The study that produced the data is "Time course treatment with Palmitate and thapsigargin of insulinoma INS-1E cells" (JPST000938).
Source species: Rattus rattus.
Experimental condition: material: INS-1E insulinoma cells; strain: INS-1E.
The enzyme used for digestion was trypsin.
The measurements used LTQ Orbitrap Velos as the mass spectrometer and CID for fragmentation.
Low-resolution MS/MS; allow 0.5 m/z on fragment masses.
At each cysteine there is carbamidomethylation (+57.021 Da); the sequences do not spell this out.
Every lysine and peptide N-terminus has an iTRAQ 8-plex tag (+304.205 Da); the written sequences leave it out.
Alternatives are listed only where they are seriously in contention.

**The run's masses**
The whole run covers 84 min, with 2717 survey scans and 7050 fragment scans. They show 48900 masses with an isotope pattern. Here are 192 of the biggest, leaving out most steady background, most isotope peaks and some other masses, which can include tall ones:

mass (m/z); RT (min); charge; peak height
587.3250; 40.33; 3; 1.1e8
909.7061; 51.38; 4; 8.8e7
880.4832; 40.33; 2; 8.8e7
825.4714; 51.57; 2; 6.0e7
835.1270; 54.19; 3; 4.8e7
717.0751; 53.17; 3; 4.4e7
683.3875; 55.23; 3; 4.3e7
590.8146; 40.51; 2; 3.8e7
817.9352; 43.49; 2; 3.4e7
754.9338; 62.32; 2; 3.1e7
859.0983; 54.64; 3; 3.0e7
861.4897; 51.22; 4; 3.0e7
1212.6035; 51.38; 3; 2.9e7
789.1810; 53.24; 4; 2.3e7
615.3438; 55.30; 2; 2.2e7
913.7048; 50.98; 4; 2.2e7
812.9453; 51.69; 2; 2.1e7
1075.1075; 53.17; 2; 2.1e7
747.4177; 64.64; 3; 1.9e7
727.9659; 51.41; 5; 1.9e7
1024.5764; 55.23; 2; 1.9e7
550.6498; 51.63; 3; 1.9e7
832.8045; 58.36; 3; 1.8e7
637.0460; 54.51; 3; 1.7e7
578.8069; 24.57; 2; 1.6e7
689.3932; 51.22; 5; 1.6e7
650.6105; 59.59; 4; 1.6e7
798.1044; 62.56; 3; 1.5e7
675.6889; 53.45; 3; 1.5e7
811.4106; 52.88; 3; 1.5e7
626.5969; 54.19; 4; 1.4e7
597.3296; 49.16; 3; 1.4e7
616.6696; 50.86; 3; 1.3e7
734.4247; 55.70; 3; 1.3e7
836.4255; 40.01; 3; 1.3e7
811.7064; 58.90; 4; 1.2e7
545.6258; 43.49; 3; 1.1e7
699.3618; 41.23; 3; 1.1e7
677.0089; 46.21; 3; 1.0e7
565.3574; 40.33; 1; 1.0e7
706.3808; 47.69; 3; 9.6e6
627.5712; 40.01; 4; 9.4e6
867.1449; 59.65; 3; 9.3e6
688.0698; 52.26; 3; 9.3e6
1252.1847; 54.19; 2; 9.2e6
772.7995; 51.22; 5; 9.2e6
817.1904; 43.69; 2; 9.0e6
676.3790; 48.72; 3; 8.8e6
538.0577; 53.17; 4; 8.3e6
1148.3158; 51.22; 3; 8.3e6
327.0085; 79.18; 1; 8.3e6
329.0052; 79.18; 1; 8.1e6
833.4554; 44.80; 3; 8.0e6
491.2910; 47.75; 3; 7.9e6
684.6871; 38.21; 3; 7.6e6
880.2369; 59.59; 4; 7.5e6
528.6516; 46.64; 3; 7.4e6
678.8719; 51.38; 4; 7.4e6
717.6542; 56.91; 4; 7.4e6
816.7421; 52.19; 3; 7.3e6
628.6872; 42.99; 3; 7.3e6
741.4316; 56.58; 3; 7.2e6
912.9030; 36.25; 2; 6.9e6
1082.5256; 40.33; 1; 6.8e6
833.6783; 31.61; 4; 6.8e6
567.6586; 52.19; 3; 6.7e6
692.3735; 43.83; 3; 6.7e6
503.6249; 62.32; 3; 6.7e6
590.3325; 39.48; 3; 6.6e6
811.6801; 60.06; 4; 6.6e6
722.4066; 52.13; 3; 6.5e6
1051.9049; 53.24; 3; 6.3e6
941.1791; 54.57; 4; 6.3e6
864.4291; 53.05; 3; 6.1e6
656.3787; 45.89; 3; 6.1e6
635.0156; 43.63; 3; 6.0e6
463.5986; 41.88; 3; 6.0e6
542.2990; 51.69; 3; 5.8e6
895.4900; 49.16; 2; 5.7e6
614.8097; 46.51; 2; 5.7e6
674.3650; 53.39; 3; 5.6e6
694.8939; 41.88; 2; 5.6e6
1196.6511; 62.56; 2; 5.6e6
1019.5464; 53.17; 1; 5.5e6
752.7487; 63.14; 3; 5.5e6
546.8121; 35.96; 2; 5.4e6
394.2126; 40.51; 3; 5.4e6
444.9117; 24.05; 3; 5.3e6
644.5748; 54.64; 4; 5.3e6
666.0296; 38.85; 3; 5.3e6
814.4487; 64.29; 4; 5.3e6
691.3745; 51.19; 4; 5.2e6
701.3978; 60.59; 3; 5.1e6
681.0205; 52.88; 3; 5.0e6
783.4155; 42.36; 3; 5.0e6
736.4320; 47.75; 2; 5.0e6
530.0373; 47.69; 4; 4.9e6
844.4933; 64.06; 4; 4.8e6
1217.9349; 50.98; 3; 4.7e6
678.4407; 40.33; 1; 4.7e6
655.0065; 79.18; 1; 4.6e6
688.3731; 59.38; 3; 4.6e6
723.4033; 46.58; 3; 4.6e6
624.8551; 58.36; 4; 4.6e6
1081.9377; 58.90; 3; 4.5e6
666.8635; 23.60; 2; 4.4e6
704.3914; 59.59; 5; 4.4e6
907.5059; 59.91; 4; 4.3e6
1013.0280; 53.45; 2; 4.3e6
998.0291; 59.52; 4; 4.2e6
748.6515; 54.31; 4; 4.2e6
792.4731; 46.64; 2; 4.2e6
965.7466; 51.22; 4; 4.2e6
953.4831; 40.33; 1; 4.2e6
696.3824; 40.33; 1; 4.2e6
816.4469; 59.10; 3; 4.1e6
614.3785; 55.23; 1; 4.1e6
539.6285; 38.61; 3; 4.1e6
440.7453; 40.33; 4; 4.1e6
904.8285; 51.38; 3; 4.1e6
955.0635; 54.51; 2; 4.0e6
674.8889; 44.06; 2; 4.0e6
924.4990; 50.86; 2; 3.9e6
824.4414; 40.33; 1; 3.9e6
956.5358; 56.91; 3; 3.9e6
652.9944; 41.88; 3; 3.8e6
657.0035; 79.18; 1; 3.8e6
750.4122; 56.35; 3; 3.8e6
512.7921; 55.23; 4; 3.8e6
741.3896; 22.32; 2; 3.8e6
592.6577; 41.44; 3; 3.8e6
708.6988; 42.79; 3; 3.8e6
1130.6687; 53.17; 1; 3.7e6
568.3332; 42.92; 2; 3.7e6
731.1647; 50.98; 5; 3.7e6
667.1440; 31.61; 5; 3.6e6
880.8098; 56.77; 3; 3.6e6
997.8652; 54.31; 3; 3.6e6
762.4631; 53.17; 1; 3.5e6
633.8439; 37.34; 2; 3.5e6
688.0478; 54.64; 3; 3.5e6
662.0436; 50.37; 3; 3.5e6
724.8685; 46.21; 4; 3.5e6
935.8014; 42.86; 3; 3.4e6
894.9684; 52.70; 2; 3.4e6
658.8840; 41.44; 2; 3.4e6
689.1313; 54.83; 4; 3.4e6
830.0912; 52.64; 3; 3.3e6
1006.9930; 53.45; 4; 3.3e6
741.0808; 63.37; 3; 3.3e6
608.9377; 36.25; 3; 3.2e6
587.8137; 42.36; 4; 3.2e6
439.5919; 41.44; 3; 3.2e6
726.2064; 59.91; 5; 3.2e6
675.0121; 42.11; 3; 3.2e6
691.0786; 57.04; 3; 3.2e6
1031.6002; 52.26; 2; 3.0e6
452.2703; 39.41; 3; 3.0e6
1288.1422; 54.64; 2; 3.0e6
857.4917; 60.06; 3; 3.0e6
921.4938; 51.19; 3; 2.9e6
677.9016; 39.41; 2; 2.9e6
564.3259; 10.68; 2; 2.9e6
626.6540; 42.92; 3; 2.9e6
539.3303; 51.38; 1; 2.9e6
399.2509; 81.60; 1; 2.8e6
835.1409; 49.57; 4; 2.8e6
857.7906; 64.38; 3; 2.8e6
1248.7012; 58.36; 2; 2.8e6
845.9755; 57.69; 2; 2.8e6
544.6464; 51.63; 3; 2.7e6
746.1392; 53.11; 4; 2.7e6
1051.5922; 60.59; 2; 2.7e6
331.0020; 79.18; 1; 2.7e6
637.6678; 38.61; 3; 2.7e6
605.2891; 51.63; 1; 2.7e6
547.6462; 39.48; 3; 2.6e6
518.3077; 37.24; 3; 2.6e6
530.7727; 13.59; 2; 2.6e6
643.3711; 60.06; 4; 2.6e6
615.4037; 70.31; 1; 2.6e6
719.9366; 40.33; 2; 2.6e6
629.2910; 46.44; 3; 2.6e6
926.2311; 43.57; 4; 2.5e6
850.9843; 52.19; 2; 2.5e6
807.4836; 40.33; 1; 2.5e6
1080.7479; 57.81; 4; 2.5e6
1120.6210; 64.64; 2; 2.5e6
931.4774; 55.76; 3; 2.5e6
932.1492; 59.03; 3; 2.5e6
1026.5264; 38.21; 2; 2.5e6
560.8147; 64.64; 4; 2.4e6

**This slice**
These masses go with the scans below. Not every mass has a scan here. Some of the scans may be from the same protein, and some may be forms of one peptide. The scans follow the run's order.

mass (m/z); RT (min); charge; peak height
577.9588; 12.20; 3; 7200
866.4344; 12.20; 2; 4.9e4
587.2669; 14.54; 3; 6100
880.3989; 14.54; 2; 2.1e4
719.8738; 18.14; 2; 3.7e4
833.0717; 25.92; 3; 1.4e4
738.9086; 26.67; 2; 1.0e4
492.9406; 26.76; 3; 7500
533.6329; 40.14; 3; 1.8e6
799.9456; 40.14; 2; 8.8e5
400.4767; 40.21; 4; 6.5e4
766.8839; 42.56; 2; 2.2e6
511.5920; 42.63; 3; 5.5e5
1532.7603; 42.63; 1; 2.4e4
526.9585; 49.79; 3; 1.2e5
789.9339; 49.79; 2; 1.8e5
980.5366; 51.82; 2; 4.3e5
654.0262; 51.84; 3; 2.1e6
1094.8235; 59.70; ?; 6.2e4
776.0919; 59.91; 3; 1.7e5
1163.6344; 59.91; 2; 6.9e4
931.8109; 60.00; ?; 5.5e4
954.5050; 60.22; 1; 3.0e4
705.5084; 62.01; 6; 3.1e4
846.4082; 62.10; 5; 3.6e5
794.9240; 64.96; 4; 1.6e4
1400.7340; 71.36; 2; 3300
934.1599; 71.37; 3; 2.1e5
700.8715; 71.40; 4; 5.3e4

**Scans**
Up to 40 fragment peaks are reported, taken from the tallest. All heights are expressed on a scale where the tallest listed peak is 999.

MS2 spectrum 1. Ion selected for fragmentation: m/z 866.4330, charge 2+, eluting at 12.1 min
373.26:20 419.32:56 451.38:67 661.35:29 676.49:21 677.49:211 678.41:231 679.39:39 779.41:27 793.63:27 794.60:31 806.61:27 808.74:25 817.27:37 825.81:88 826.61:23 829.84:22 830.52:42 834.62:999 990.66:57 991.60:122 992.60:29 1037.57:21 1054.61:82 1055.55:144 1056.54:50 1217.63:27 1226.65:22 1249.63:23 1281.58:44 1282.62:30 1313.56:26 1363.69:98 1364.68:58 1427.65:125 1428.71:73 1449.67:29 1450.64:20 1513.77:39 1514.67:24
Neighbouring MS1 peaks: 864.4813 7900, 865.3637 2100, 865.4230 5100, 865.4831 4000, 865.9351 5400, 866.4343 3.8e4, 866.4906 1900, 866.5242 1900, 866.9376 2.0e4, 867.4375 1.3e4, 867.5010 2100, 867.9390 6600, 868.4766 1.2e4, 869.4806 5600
Annotation:
y1 +K	451.38
y3 +PE	677.49
y4 +E	806.61
y6 +TM[Oxidation]	1054.61
y8 +GD	1226.65
y9 +S	1313.56
b1 +N	419.32
b4 +SGD	678.41
b5 +T	779.41
b7 +M[Oxidation]E	1055.55
b9 +PE	1281.58
b4-NH3	661.35
b4 M+1	679.39
b7 M+1	1056.54
b9 M+1	1282.62
Best hit: NSGDTM[Oxidation]EPEK
Est. probability: 99%
From: Dynein, axonemal, assembly factor 5 (Dnaaf5, A0ABK0LDA6, Rattus norvegicus)

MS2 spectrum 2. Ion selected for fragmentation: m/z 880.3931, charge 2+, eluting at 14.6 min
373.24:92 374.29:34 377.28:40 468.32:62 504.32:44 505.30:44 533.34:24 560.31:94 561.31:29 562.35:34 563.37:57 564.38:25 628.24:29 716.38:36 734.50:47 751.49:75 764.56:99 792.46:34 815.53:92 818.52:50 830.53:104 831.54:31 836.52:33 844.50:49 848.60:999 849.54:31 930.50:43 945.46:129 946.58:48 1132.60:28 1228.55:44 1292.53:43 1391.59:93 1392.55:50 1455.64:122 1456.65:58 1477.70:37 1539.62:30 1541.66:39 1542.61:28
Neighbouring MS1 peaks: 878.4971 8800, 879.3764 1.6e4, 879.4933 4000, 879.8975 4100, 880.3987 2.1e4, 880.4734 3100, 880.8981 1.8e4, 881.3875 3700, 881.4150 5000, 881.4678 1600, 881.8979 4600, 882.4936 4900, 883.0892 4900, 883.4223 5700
Annotation:
y4	815.53
y5 +D	930.50
y7 +SD	1132.60
b1 +Y	468.32
b2 +C	628.24
b4 +SD	830.53
b5 +D	945.46
b4 M+1	831.54
b5 M+1	946.58
Best hit: YCSDDCGM[Oxidation]K
Est. probability: 90%
From: CXXC-type zinc finger protein 1 (Cxxc1, F7EKZ5, Rattus norvegicus)

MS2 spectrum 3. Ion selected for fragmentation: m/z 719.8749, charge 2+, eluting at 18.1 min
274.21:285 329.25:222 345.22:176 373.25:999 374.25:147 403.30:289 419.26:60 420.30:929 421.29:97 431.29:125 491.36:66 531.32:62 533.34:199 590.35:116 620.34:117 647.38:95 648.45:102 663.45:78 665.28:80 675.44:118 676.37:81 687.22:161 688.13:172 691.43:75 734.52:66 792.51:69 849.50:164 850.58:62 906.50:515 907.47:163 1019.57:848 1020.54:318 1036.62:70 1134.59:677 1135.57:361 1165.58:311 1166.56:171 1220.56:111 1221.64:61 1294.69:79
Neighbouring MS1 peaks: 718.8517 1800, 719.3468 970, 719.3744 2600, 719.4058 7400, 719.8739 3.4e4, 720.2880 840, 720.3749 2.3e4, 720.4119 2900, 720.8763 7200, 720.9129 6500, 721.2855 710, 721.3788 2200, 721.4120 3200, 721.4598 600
Annotation:
y2 +VR	274.21
y3 +E	403.30
y5 +GA	531.32
y8 +SSS	792.51
y9 +G	849.50
y10 +G	906.50
y11 +L	1019.57
b1 +D	420.30
b2 +L	533.34
b3 +G	590.35
b4 +G	647.38
b5 +S	734.52
b9	1036.62
b10 +E	1165.58
b1 M+1	421.29
y9 M+1	850.58
y10 M+1	907.47
y11 M+1	1020.54
b10 M+1	1166.56
Best hit: DLGGSSSGAEVR
Est. probability: 99%
From: LIM domain 7 (Lmo7, A0ABK0LP56, Rattus norvegicus)

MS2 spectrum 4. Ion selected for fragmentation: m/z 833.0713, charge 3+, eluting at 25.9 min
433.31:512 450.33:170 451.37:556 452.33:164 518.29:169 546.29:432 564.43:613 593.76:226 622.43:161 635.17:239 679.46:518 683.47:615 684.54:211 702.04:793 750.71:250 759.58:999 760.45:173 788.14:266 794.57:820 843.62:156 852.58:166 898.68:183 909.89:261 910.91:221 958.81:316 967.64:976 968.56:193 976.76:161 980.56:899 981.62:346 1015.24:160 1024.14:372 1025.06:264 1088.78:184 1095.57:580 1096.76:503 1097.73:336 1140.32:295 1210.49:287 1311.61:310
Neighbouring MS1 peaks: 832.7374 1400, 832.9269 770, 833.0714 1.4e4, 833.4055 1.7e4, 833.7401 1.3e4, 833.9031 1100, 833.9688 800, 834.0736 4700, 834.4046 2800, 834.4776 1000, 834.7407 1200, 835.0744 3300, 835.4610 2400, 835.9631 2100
Annotation:
y1 +K	451.37
y2 +L	564.43
y3 +D	679.46
y4 +D	794.57
y6 +GE	980.56
y7 +D	1095.57
y8 +D	1210.49
y9 +T	1311.61
y14++	976.76
b1 +Q	433.31
b2 +L	546.29
b3 +H	683.47
b7++	593.76
b9++ +TD	702.04
b10++ +D	759.58
b11++ +G	788.14
b12++ +E	852.58
b13++ +D	909.89
b14++ +D	967.64
b15++ +L	1024.14
b15-H2O++	1015.24
a2	518.29
b12-H2O++ or y12++	843.62
y1 M+1	452.33
b3 M+1	684.54
y6 M+1	981.62
y7 M+1	1096.76
Best hit: QLHQSCQTDDGEDDLK
Est. probability: 99%
From: COP9 signalosome complex subunit 2 (Cops2, P61203, Rattus norvegicus)

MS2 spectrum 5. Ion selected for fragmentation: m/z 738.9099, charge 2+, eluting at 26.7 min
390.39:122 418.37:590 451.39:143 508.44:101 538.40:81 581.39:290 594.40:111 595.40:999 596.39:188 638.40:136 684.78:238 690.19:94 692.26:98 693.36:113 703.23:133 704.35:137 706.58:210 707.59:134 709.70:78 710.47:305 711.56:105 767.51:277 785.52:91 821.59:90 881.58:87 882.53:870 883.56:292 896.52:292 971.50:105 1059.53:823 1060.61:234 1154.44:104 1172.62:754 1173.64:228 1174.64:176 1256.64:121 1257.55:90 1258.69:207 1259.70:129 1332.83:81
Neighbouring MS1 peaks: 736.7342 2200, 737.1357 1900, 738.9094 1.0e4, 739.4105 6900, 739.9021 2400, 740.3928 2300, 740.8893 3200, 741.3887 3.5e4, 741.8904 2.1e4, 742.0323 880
Annotation:
y1 +K	451.39
y2 +S	538.40
y3 +G	595.40
y4 +N[Deamidated]	710.47
y6 +GE	896.52
y7 +Y	1059.53
b1 +I	418.37
b2 +Y	581.39
b3 +G	638.40
b4 +E	767.51
b5 +N[Deamidated]	882.53
a1	390.39
y3 M+1	596.39
y4 M+1	711.56
b5 M+1	883.56
y7 M+1	1060.61
Best hit: IYGEN[Deamidated]GSK
Est. probability: 98%
From: LIM domain 7 (Lmo7, A0ABK0LP56, Rattus norvegicus)

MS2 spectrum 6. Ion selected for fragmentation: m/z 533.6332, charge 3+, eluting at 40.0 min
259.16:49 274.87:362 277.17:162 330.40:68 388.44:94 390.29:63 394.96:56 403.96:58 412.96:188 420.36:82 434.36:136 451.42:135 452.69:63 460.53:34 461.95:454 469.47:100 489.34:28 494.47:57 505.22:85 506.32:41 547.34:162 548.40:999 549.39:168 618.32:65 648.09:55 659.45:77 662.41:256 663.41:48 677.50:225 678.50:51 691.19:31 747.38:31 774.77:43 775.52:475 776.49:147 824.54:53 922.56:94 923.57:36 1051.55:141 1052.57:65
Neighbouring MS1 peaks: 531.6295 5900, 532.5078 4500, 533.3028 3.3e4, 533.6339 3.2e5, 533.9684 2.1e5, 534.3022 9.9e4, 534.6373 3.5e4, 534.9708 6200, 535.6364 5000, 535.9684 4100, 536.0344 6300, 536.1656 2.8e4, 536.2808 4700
Annotation:
y1 +K	451.42
y2 +P	548.40
y2++	274.87
y3 +E	677.50
y4 +M[Oxidation]	824.54
y4++	412.96
y5++ +I	469.47
b2 +EL	547.34
b3 +D	662.41
b4 +I	775.52
b4++	388.44
b5 +M[Oxidation]	922.56
b5++	461.95
b6 +E	1051.55
y3-H2O	659.45
y4-H2O++	403.96
b1 or y1-NH3	434.36
y2 M+1	549.39
b3 M+1	663.41
y3 M+1	678.50
b4 M+1	776.49
b5 M+1	923.57
Best hit: ELDIM[Oxidation]EPK
Est. probability: 99%
From: 26S proteasome non-ATPase regulatory subunit 2 (Psmd2, Q4FZT9, Rattus norvegicus)

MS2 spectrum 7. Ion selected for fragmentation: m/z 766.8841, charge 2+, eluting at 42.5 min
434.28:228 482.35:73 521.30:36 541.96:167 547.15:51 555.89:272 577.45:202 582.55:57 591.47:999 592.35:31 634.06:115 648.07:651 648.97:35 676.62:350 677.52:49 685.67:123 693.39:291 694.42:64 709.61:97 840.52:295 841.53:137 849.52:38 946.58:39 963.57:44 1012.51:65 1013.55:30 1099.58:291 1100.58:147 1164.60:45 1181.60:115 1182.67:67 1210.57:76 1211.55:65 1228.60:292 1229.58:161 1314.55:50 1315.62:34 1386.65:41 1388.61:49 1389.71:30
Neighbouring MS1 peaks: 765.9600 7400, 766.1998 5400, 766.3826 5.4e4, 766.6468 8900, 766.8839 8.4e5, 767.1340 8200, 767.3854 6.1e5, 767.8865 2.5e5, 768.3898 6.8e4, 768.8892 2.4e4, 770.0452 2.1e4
Annotation:
y7	840.52
y9 +GD	1012.51
y10 +S	1099.58
b1 +E	434.28
b2 +S	521.30
b4 +GD	693.39
b5 +R	849.52
b6 +N	963.57
b6++	482.35
b7++ +F	555.89
b8 +A	1181.60
b8++	591.47
b9++ +I	648.07
b10++ +G	676.62
b6-NH3	946.58
b8-NH3	1164.60
b4 M+1	694.42
y7 M+1	841.53
y9 M+1	1013.55
y10 M+1	1100.58
b8 M+1	1182.67
Best hit: ESGDRNFAIGY
Est. probability: 99%
From: Glutaminase kidney isoform, mitochondrial (Gls, P13264, Rattus norvegicus)

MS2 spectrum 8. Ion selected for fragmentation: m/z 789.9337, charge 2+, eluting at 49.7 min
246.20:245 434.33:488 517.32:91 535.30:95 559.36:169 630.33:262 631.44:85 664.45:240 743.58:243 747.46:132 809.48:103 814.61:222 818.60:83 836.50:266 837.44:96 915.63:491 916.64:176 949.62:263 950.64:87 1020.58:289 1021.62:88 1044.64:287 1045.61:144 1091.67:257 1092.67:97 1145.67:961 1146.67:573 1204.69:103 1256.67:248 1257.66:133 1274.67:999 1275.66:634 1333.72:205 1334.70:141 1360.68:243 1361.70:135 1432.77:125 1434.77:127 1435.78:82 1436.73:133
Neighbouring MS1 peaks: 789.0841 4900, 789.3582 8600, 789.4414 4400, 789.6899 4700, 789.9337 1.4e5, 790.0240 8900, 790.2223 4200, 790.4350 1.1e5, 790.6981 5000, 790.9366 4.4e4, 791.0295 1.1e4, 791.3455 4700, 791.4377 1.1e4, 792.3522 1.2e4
Annotation:
y2 +AR	246.20
y5 +ALE	559.36
y6 +A	630.33
y7 +L	743.58
y8 +A	814.61
y9 +T	915.63
y10 +E	1044.64
y11 +T	1145.67
b1 +E	434.33
b2 +T	535.30
b3 +E	664.45
b5 +TA	836.50
b6 +L	949.62
b7 +A	1020.58
b8 +A	1091.67
b9 +L	1204.69
b10 +E	1333.72
b2-H2O	517.32
b4-H2O	747.46
b5-H2O	818.60
y6 M+1	631.44
b5 M+1	837.44
y9 M+1	916.64
b6 M+1	950.64
b7 M+1	1021.62
y10 M+1	1045.61
b8 M+1	1092.67
y11 M+1	1146.67
b10 M+1	1334.70
Best hit: ETETALAALEAR
Est. probability: 99%
From: Centrosomal protein 170B (Cep170b, D4A1G8, Rattus norvegicus)

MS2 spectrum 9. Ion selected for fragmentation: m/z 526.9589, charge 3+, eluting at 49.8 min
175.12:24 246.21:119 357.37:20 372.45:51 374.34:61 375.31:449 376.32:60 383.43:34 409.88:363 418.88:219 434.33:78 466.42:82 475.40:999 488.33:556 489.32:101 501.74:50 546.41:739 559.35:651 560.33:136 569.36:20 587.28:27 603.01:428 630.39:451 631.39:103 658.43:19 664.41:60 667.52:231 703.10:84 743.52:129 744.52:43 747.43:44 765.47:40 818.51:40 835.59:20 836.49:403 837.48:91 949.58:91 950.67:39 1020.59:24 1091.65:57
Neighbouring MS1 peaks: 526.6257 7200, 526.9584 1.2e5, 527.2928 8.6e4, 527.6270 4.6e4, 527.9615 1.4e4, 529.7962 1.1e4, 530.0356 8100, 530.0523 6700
Same neutral mass as scan 8, at another charge and at about the same time. Shared peaks include that scan's b5, b6, b7, b8, y2, y5, y6 and y7.
Annotation:
y1 +R	175.12
y2 +A	246.21
y3 +E	375.31
y4 +L	488.33
y5 +A	559.35
y6 +A	630.39
y7 +L	743.52
y7++	372.45
b1 +E	434.33
b3 +TE	664.41
b4 +T	765.47
b5 +A	836.49
b5++	418.88
b6 +L	949.58
b6++	475.40
b7 +A	1020.59
b8 +A	1091.65
b8++	546.41
b9++ +L	603.01
b10++ +E	667.52
b11++ +A	703.10
y3-H2O	357.37
b4-H2O	747.43
b5-H2O	818.51
b6-H2O++	466.42
b7-H2O++	501.74
y3 M+1	376.32
y4 M+1	489.32
y5 M+1	560.33
y6 M+1	631.39
y7 M+1	744.52
b5 M+1	837.48
b6 M+1	950.67
Best hit: ETETALAALEAR
Est. probability: 99%
From: Centrosomal protein 170B (Cep170b, D4A1G8, Rattus norvegicus)

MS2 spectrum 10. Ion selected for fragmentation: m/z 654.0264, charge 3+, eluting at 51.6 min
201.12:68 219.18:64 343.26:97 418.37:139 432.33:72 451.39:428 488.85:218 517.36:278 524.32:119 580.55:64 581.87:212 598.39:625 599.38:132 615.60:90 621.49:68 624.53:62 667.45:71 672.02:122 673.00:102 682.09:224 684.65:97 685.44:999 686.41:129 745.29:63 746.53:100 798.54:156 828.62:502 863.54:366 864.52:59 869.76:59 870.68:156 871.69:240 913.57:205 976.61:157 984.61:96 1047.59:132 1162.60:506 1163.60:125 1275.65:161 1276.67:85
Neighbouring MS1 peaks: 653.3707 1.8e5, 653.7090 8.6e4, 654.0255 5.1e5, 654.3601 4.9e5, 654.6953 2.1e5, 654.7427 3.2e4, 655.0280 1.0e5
Annotation:
y1 +K	451.39
y2 +M[Oxidation]	598.39
y3 +S	685.44
y3++	343.26
y4 +I	798.54
y5 +D	913.57
y6 +A	984.61
b1 +L	418.37
b2 +V	517.36
b5 +CAD	863.54
b5++	432.33
b6 +I	976.61
b6++	488.85
b7 +A	1047.59
b7++	524.32
b8 +D	1162.60
b8++	581.87
b9 +I	1275.65
b10++ +S	682.09
y2-H2O	580.55
y3-H2O	667.45
b11-H2O++	746.53
y2 M+1	599.38
y3 M+1	686.41
b5 M+1	864.52
b8 M+1	1163.60
b9 M+1	1276.67
Best hit: LVCADIADISM[Oxidation]K
Est. probability: 99%
From: mRNA cap guanine-N(7) methyltransferase (Rnmt, Q5U2U7, Rattus norvegicus)

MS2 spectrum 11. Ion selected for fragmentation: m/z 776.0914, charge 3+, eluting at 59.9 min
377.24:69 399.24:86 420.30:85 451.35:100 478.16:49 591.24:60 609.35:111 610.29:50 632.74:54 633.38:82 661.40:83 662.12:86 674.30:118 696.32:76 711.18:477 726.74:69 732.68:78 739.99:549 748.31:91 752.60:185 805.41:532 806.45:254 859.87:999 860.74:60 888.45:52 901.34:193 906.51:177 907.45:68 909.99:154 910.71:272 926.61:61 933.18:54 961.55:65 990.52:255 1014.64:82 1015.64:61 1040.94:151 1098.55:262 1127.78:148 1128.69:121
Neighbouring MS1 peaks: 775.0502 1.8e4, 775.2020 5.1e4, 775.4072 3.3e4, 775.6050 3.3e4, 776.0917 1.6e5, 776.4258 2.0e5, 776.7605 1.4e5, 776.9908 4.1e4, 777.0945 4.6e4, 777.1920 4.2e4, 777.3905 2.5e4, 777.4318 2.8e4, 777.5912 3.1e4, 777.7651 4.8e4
Annotation:
y5	609.35
y7 +PV	805.41
y8 +T	906.51
b1 +D	420.30
b6++	451.35
b7 +L	1014.64
b8 +I	1127.78
b9++ +H	633.38
b10++ +G	661.40
b11++ +V	711.18
b14++ +TPV	859.87
b15++ +T	909.99
b16++ +C	990.52
b17++ +T	1040.94
b18++ +D	1098.55
b12-H2O++	752.60
y5 M+1	610.29
y7 M+1	806.45
y8 M+1	907.45
b7 M+1	1015.64
b8 M+1	1128.69
Best hit: DLGPTLLIHGVTPVTCTDL
Est. probability: 99%
From: Solute carrier family 12 member 9 (Slc12a9, Q66HR0, Rattus norvegicus)

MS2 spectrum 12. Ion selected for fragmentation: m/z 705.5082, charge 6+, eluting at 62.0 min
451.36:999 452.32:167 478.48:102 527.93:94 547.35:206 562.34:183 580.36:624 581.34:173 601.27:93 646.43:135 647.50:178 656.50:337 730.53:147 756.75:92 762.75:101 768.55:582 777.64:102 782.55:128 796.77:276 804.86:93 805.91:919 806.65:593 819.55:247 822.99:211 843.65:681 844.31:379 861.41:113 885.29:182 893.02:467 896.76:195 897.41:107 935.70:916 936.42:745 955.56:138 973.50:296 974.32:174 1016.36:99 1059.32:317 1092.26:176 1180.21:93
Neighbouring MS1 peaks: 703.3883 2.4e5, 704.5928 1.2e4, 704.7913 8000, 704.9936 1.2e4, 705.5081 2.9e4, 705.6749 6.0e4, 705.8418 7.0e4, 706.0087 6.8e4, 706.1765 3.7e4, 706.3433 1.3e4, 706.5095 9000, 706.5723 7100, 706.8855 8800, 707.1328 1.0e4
Annotation:
y1 +K	451.36
y2 +E	580.36
y5 +DM[Oxidation]L	955.56
y5++	478.48
y6++ +V	527.93
y8++ +EQ	656.50
y10++ +EI	777.64
b2 +EI	547.35
b3 +V	646.43
b21+++	935.70
y2-H2O	562.34
y1 M+1	452.32
y2 M+1	581.34
Best hit: EIVPYNM[Dioxidation]AHNAEHEACDLLMEIEQVDM[Oxidation]LEK
Est. probability: 15%
Other contenders: EIVPYNMAHNAEHEACDLLM[Dioxidation]EIEQVDM[Oxidation]LEK 15%; none of these 70%
The fragments leave the site open.
From: 26S proteasome non-ATPase regulatory subunit 2 (Psmd2, Q4FZT9, Rattus norvegicus), if the peptide is right

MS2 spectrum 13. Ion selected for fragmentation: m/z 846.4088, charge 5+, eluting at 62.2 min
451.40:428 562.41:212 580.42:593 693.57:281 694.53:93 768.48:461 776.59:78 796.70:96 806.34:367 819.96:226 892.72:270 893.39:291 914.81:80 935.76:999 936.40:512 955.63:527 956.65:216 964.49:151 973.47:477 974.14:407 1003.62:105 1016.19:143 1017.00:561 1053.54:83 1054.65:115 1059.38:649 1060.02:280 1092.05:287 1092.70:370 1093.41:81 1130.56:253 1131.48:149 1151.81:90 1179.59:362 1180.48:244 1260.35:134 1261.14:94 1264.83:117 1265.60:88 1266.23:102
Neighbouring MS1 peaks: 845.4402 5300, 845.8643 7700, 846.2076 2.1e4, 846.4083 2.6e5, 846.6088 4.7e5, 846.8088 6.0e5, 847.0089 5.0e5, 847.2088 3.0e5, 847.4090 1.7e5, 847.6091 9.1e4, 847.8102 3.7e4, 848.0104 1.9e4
Annotation: no ion series assigned
Best hit: unknown

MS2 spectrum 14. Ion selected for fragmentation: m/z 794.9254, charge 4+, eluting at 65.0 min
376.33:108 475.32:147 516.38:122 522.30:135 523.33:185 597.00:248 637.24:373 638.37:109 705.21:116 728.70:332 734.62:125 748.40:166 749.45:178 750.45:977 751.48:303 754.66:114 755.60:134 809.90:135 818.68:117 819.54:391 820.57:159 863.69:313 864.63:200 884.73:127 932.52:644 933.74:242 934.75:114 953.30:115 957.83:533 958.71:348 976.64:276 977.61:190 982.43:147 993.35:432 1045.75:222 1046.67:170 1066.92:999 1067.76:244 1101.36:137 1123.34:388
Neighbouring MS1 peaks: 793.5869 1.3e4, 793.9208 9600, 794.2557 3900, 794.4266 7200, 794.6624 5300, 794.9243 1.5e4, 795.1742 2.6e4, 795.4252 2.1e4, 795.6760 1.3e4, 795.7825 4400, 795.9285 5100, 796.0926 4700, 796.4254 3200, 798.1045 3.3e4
Annotation:
y4	522.30
y5 +D	637.24
y6 +I	750.45
y7 +I	863.69
y8 +L	976.64
y9++ +K	705.21
y10++ +T	755.60
y13++ +DEC	957.83
y14++ +A	993.35
y15++ +M[Oxidation]	1066.92
y16++ +L	1123.34
y16+++	749.45
b1 +A	376.33
b2 +V	475.32
b5 +SGE	748.40
b6 +A	819.54
b7 +L	932.52
b8 +L	1045.75
b12++	754.66
b15++ +CTK	1101.36
y5 M+1	638.37
y6 M+1	751.48
b6 M+1	820.57
y7 M+1	864.63
y8 M+1	977.61
b8 M+1	1046.67
Best hit: AVSGEALLM[Oxidation]ADECTKLIIDEAFR
Est. probability: 99%
From: Kelch-like protein 25 (Klhl25, Q4KLM4, Rattus norvegicus)

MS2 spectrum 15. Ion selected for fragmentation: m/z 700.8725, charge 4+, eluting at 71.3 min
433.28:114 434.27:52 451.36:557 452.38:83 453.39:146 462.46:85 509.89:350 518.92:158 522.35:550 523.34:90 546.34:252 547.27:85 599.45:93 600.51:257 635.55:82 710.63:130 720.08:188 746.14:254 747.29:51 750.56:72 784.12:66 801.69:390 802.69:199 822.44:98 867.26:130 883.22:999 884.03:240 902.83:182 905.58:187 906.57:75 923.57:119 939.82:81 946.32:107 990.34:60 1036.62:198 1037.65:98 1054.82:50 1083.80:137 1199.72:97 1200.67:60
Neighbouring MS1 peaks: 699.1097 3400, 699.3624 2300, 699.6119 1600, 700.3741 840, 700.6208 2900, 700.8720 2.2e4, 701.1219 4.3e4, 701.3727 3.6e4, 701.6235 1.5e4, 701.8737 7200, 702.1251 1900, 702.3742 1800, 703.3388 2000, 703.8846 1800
Annotation:
y1 +K	451.36
y2 +A	522.35
y3 +L	635.55
y4 +D	750.56
y8++	599.45
y11++ +GAL	720.08
y12++ +Y	801.69
y13++ +Y	883.22
y14++ +I	939.82
y15++ +T	990.34
y16++ +E	1054.82
b1 +Q	433.28
b2 +I	546.34
b4 +FE	822.44
b5 +T	923.57
b5++	462.46
b6 +I	1036.62
b6++	518.92
b7 +Y	1199.72
b7++	600.51
b9++ +YG	710.63
b10++ +A	746.14
b12++ +LE	867.26
b13++ +A	902.83
b14++ +S	946.32
b16++ +CD	1083.80
b5-H2O	905.58
y1 M+1	452.38
y2 M+1	523.34
b2 M+1	547.27
b6 M+1	1037.65
b7 M+1	1200.67
Best hit: QIFETIYYGALEASCDLAK
Est. probability: 99%
From: Ribonucleoside-diphosphate reductase (Rrm1, A0A8I5Y915, Rattus norvegicus)

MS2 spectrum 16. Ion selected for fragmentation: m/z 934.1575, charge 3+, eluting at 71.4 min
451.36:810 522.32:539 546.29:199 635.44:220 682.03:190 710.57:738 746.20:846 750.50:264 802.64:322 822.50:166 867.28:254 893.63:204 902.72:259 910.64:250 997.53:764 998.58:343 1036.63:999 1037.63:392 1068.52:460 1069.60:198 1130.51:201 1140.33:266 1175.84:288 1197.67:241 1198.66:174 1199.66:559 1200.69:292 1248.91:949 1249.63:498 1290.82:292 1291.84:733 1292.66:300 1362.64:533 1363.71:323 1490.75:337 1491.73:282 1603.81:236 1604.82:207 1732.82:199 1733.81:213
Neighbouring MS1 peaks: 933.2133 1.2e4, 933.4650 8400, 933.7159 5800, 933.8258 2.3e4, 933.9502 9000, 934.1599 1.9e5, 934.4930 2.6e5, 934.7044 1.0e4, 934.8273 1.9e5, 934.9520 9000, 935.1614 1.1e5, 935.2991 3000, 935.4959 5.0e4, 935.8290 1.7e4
The same neutral mass as scan 15, in a different charge state and at about the same time. The peaks in common include scan 15's b9++, b10++, b12++, b13++, y1, y2, y3 and y4.
Annotation:
y1 +K	451.36
y2 +A	522.32
y3 +L	635.44
y4 +D	750.50
y5 +C	910.64
y6 +S	997.53
y7 +A	1068.52
y8 +E	1197.67
b2 +QI	546.29
b4 +FE	822.50
b6 +TI	1036.63
b7 +Y	1199.66
b8 +Y	1362.64
b8++	682.03
b9++ +G	710.57
b10 +A	1490.75
b10++	746.20
b11 +L	1603.81
b11++	802.64
b12 +E	1732.82
b12++	867.28
b13++ +A	902.72
b17++	1140.33
b13-H2O++	893.63
b18++ or y18-H2O++	1175.84
y6 M+1	998.58
b6 M+1	1037.63
y7 M+1	1069.60
y8 M+1	1198.66
b7 M+1	1200.69
b8 M+1	1363.71
b10 M+1	1491.73
b11 M+1	1604.82
b12 M+1	1733.81
Best hit: QIFETIYYGALEASCDLAK
Est. probability: 99%
From: Ribonucleoside-diphosphate reductase (Rrm1, A0A8I5Y915, Rattus norvegicus)

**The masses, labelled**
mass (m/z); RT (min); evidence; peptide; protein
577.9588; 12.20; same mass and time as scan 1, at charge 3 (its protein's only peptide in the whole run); NSGDTM[Oxidation]EPEK; Dnaaf5 (rests on one peptide)
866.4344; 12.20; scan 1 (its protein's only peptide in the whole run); NSGDTM[Oxidation]EPEK; Dnaaf5 (rests on one peptide)
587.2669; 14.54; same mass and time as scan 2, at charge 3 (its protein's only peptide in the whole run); YCSDDCGM[Oxidation]K; Cxxc1 (rests on one peptide)
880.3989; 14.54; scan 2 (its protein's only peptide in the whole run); YCSDDCGM[Oxidation]K; Cxxc1 (rests on one peptide)
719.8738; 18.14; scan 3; DLGGSSSGAEVR; Lmo7
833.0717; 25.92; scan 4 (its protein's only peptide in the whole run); QLHQSCQTDDGEDDLK; Cops2 (rests on one peptide)
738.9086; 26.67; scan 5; IYGEN[Deamidated]GSK; Lmo7
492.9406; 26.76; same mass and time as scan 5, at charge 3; IYGEN[Deamidated]GSK; Lmo7
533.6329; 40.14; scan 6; ELDIM[Oxidation]EPK; Psmd2
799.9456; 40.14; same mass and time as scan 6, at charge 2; ELDIM[Oxidation]EPK; Psmd2
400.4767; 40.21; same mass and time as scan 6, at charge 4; ELDIM[Oxidation]EPK; Psmd2
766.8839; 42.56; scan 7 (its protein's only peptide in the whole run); ESGDRNFAIGY; Gls (rests on one peptide)
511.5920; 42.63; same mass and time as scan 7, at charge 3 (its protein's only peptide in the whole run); ESGDRNFAIGY; Gls (rests on one peptide)
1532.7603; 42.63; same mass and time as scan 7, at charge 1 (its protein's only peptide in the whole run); ESGDRNFAIGY; Gls (rests on one peptide)
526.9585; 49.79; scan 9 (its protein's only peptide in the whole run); ETETALAALEAR; Cep170b (rests on one peptide)
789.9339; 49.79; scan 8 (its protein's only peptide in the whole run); ETETALAALEAR; Cep170b (rests on one peptide)
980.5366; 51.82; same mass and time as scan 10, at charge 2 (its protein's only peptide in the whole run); LVCADIADISM[Oxidation]K; Rnmt (rests on one peptide)
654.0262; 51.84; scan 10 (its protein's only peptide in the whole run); LVCADIADISM[Oxidation]K; Rnmt (rests on one peptide)
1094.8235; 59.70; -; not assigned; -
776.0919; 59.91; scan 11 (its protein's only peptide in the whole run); DLGPTLLIHGVTPVTCTDL; Slc12a9 (rests on one peptide)
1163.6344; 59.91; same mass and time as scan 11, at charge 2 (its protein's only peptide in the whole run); DLGPTLLIHGVTPVTCTDL; Slc12a9 (rests on one peptide)
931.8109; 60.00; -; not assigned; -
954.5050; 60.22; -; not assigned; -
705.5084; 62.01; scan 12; EIVPYNM[Dioxidation]AHNAEHEACDLLMEIEQVDM[Oxidation]LEK (only a guess); Psmd2, if the peptide is right
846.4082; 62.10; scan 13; not assigned; -
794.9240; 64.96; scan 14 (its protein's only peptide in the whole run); AVSGEALLM[Oxidation]ADECTKLIIDEAFR; Klhl25 (rests on one peptide)
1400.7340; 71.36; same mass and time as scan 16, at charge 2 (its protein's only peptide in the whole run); QIFETIYYGALEASCDLAK; Rrm1 (rests on one peptide)
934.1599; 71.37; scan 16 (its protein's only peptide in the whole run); QIFETIYYGALEASCDLAK; Rrm1 (rests on one peptide)
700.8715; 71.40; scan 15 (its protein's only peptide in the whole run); QIFETIYYGALEASCDLAK; Rrm1 (rests on one peptide)

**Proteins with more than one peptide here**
- Scans 3 and 5: 2 peptides of LIM domain 7 (Lmo7, A0ABK0LP56, Rattus norvegicus). These scans cover residues 644-651 and 1695-1706 of its 1729 residues.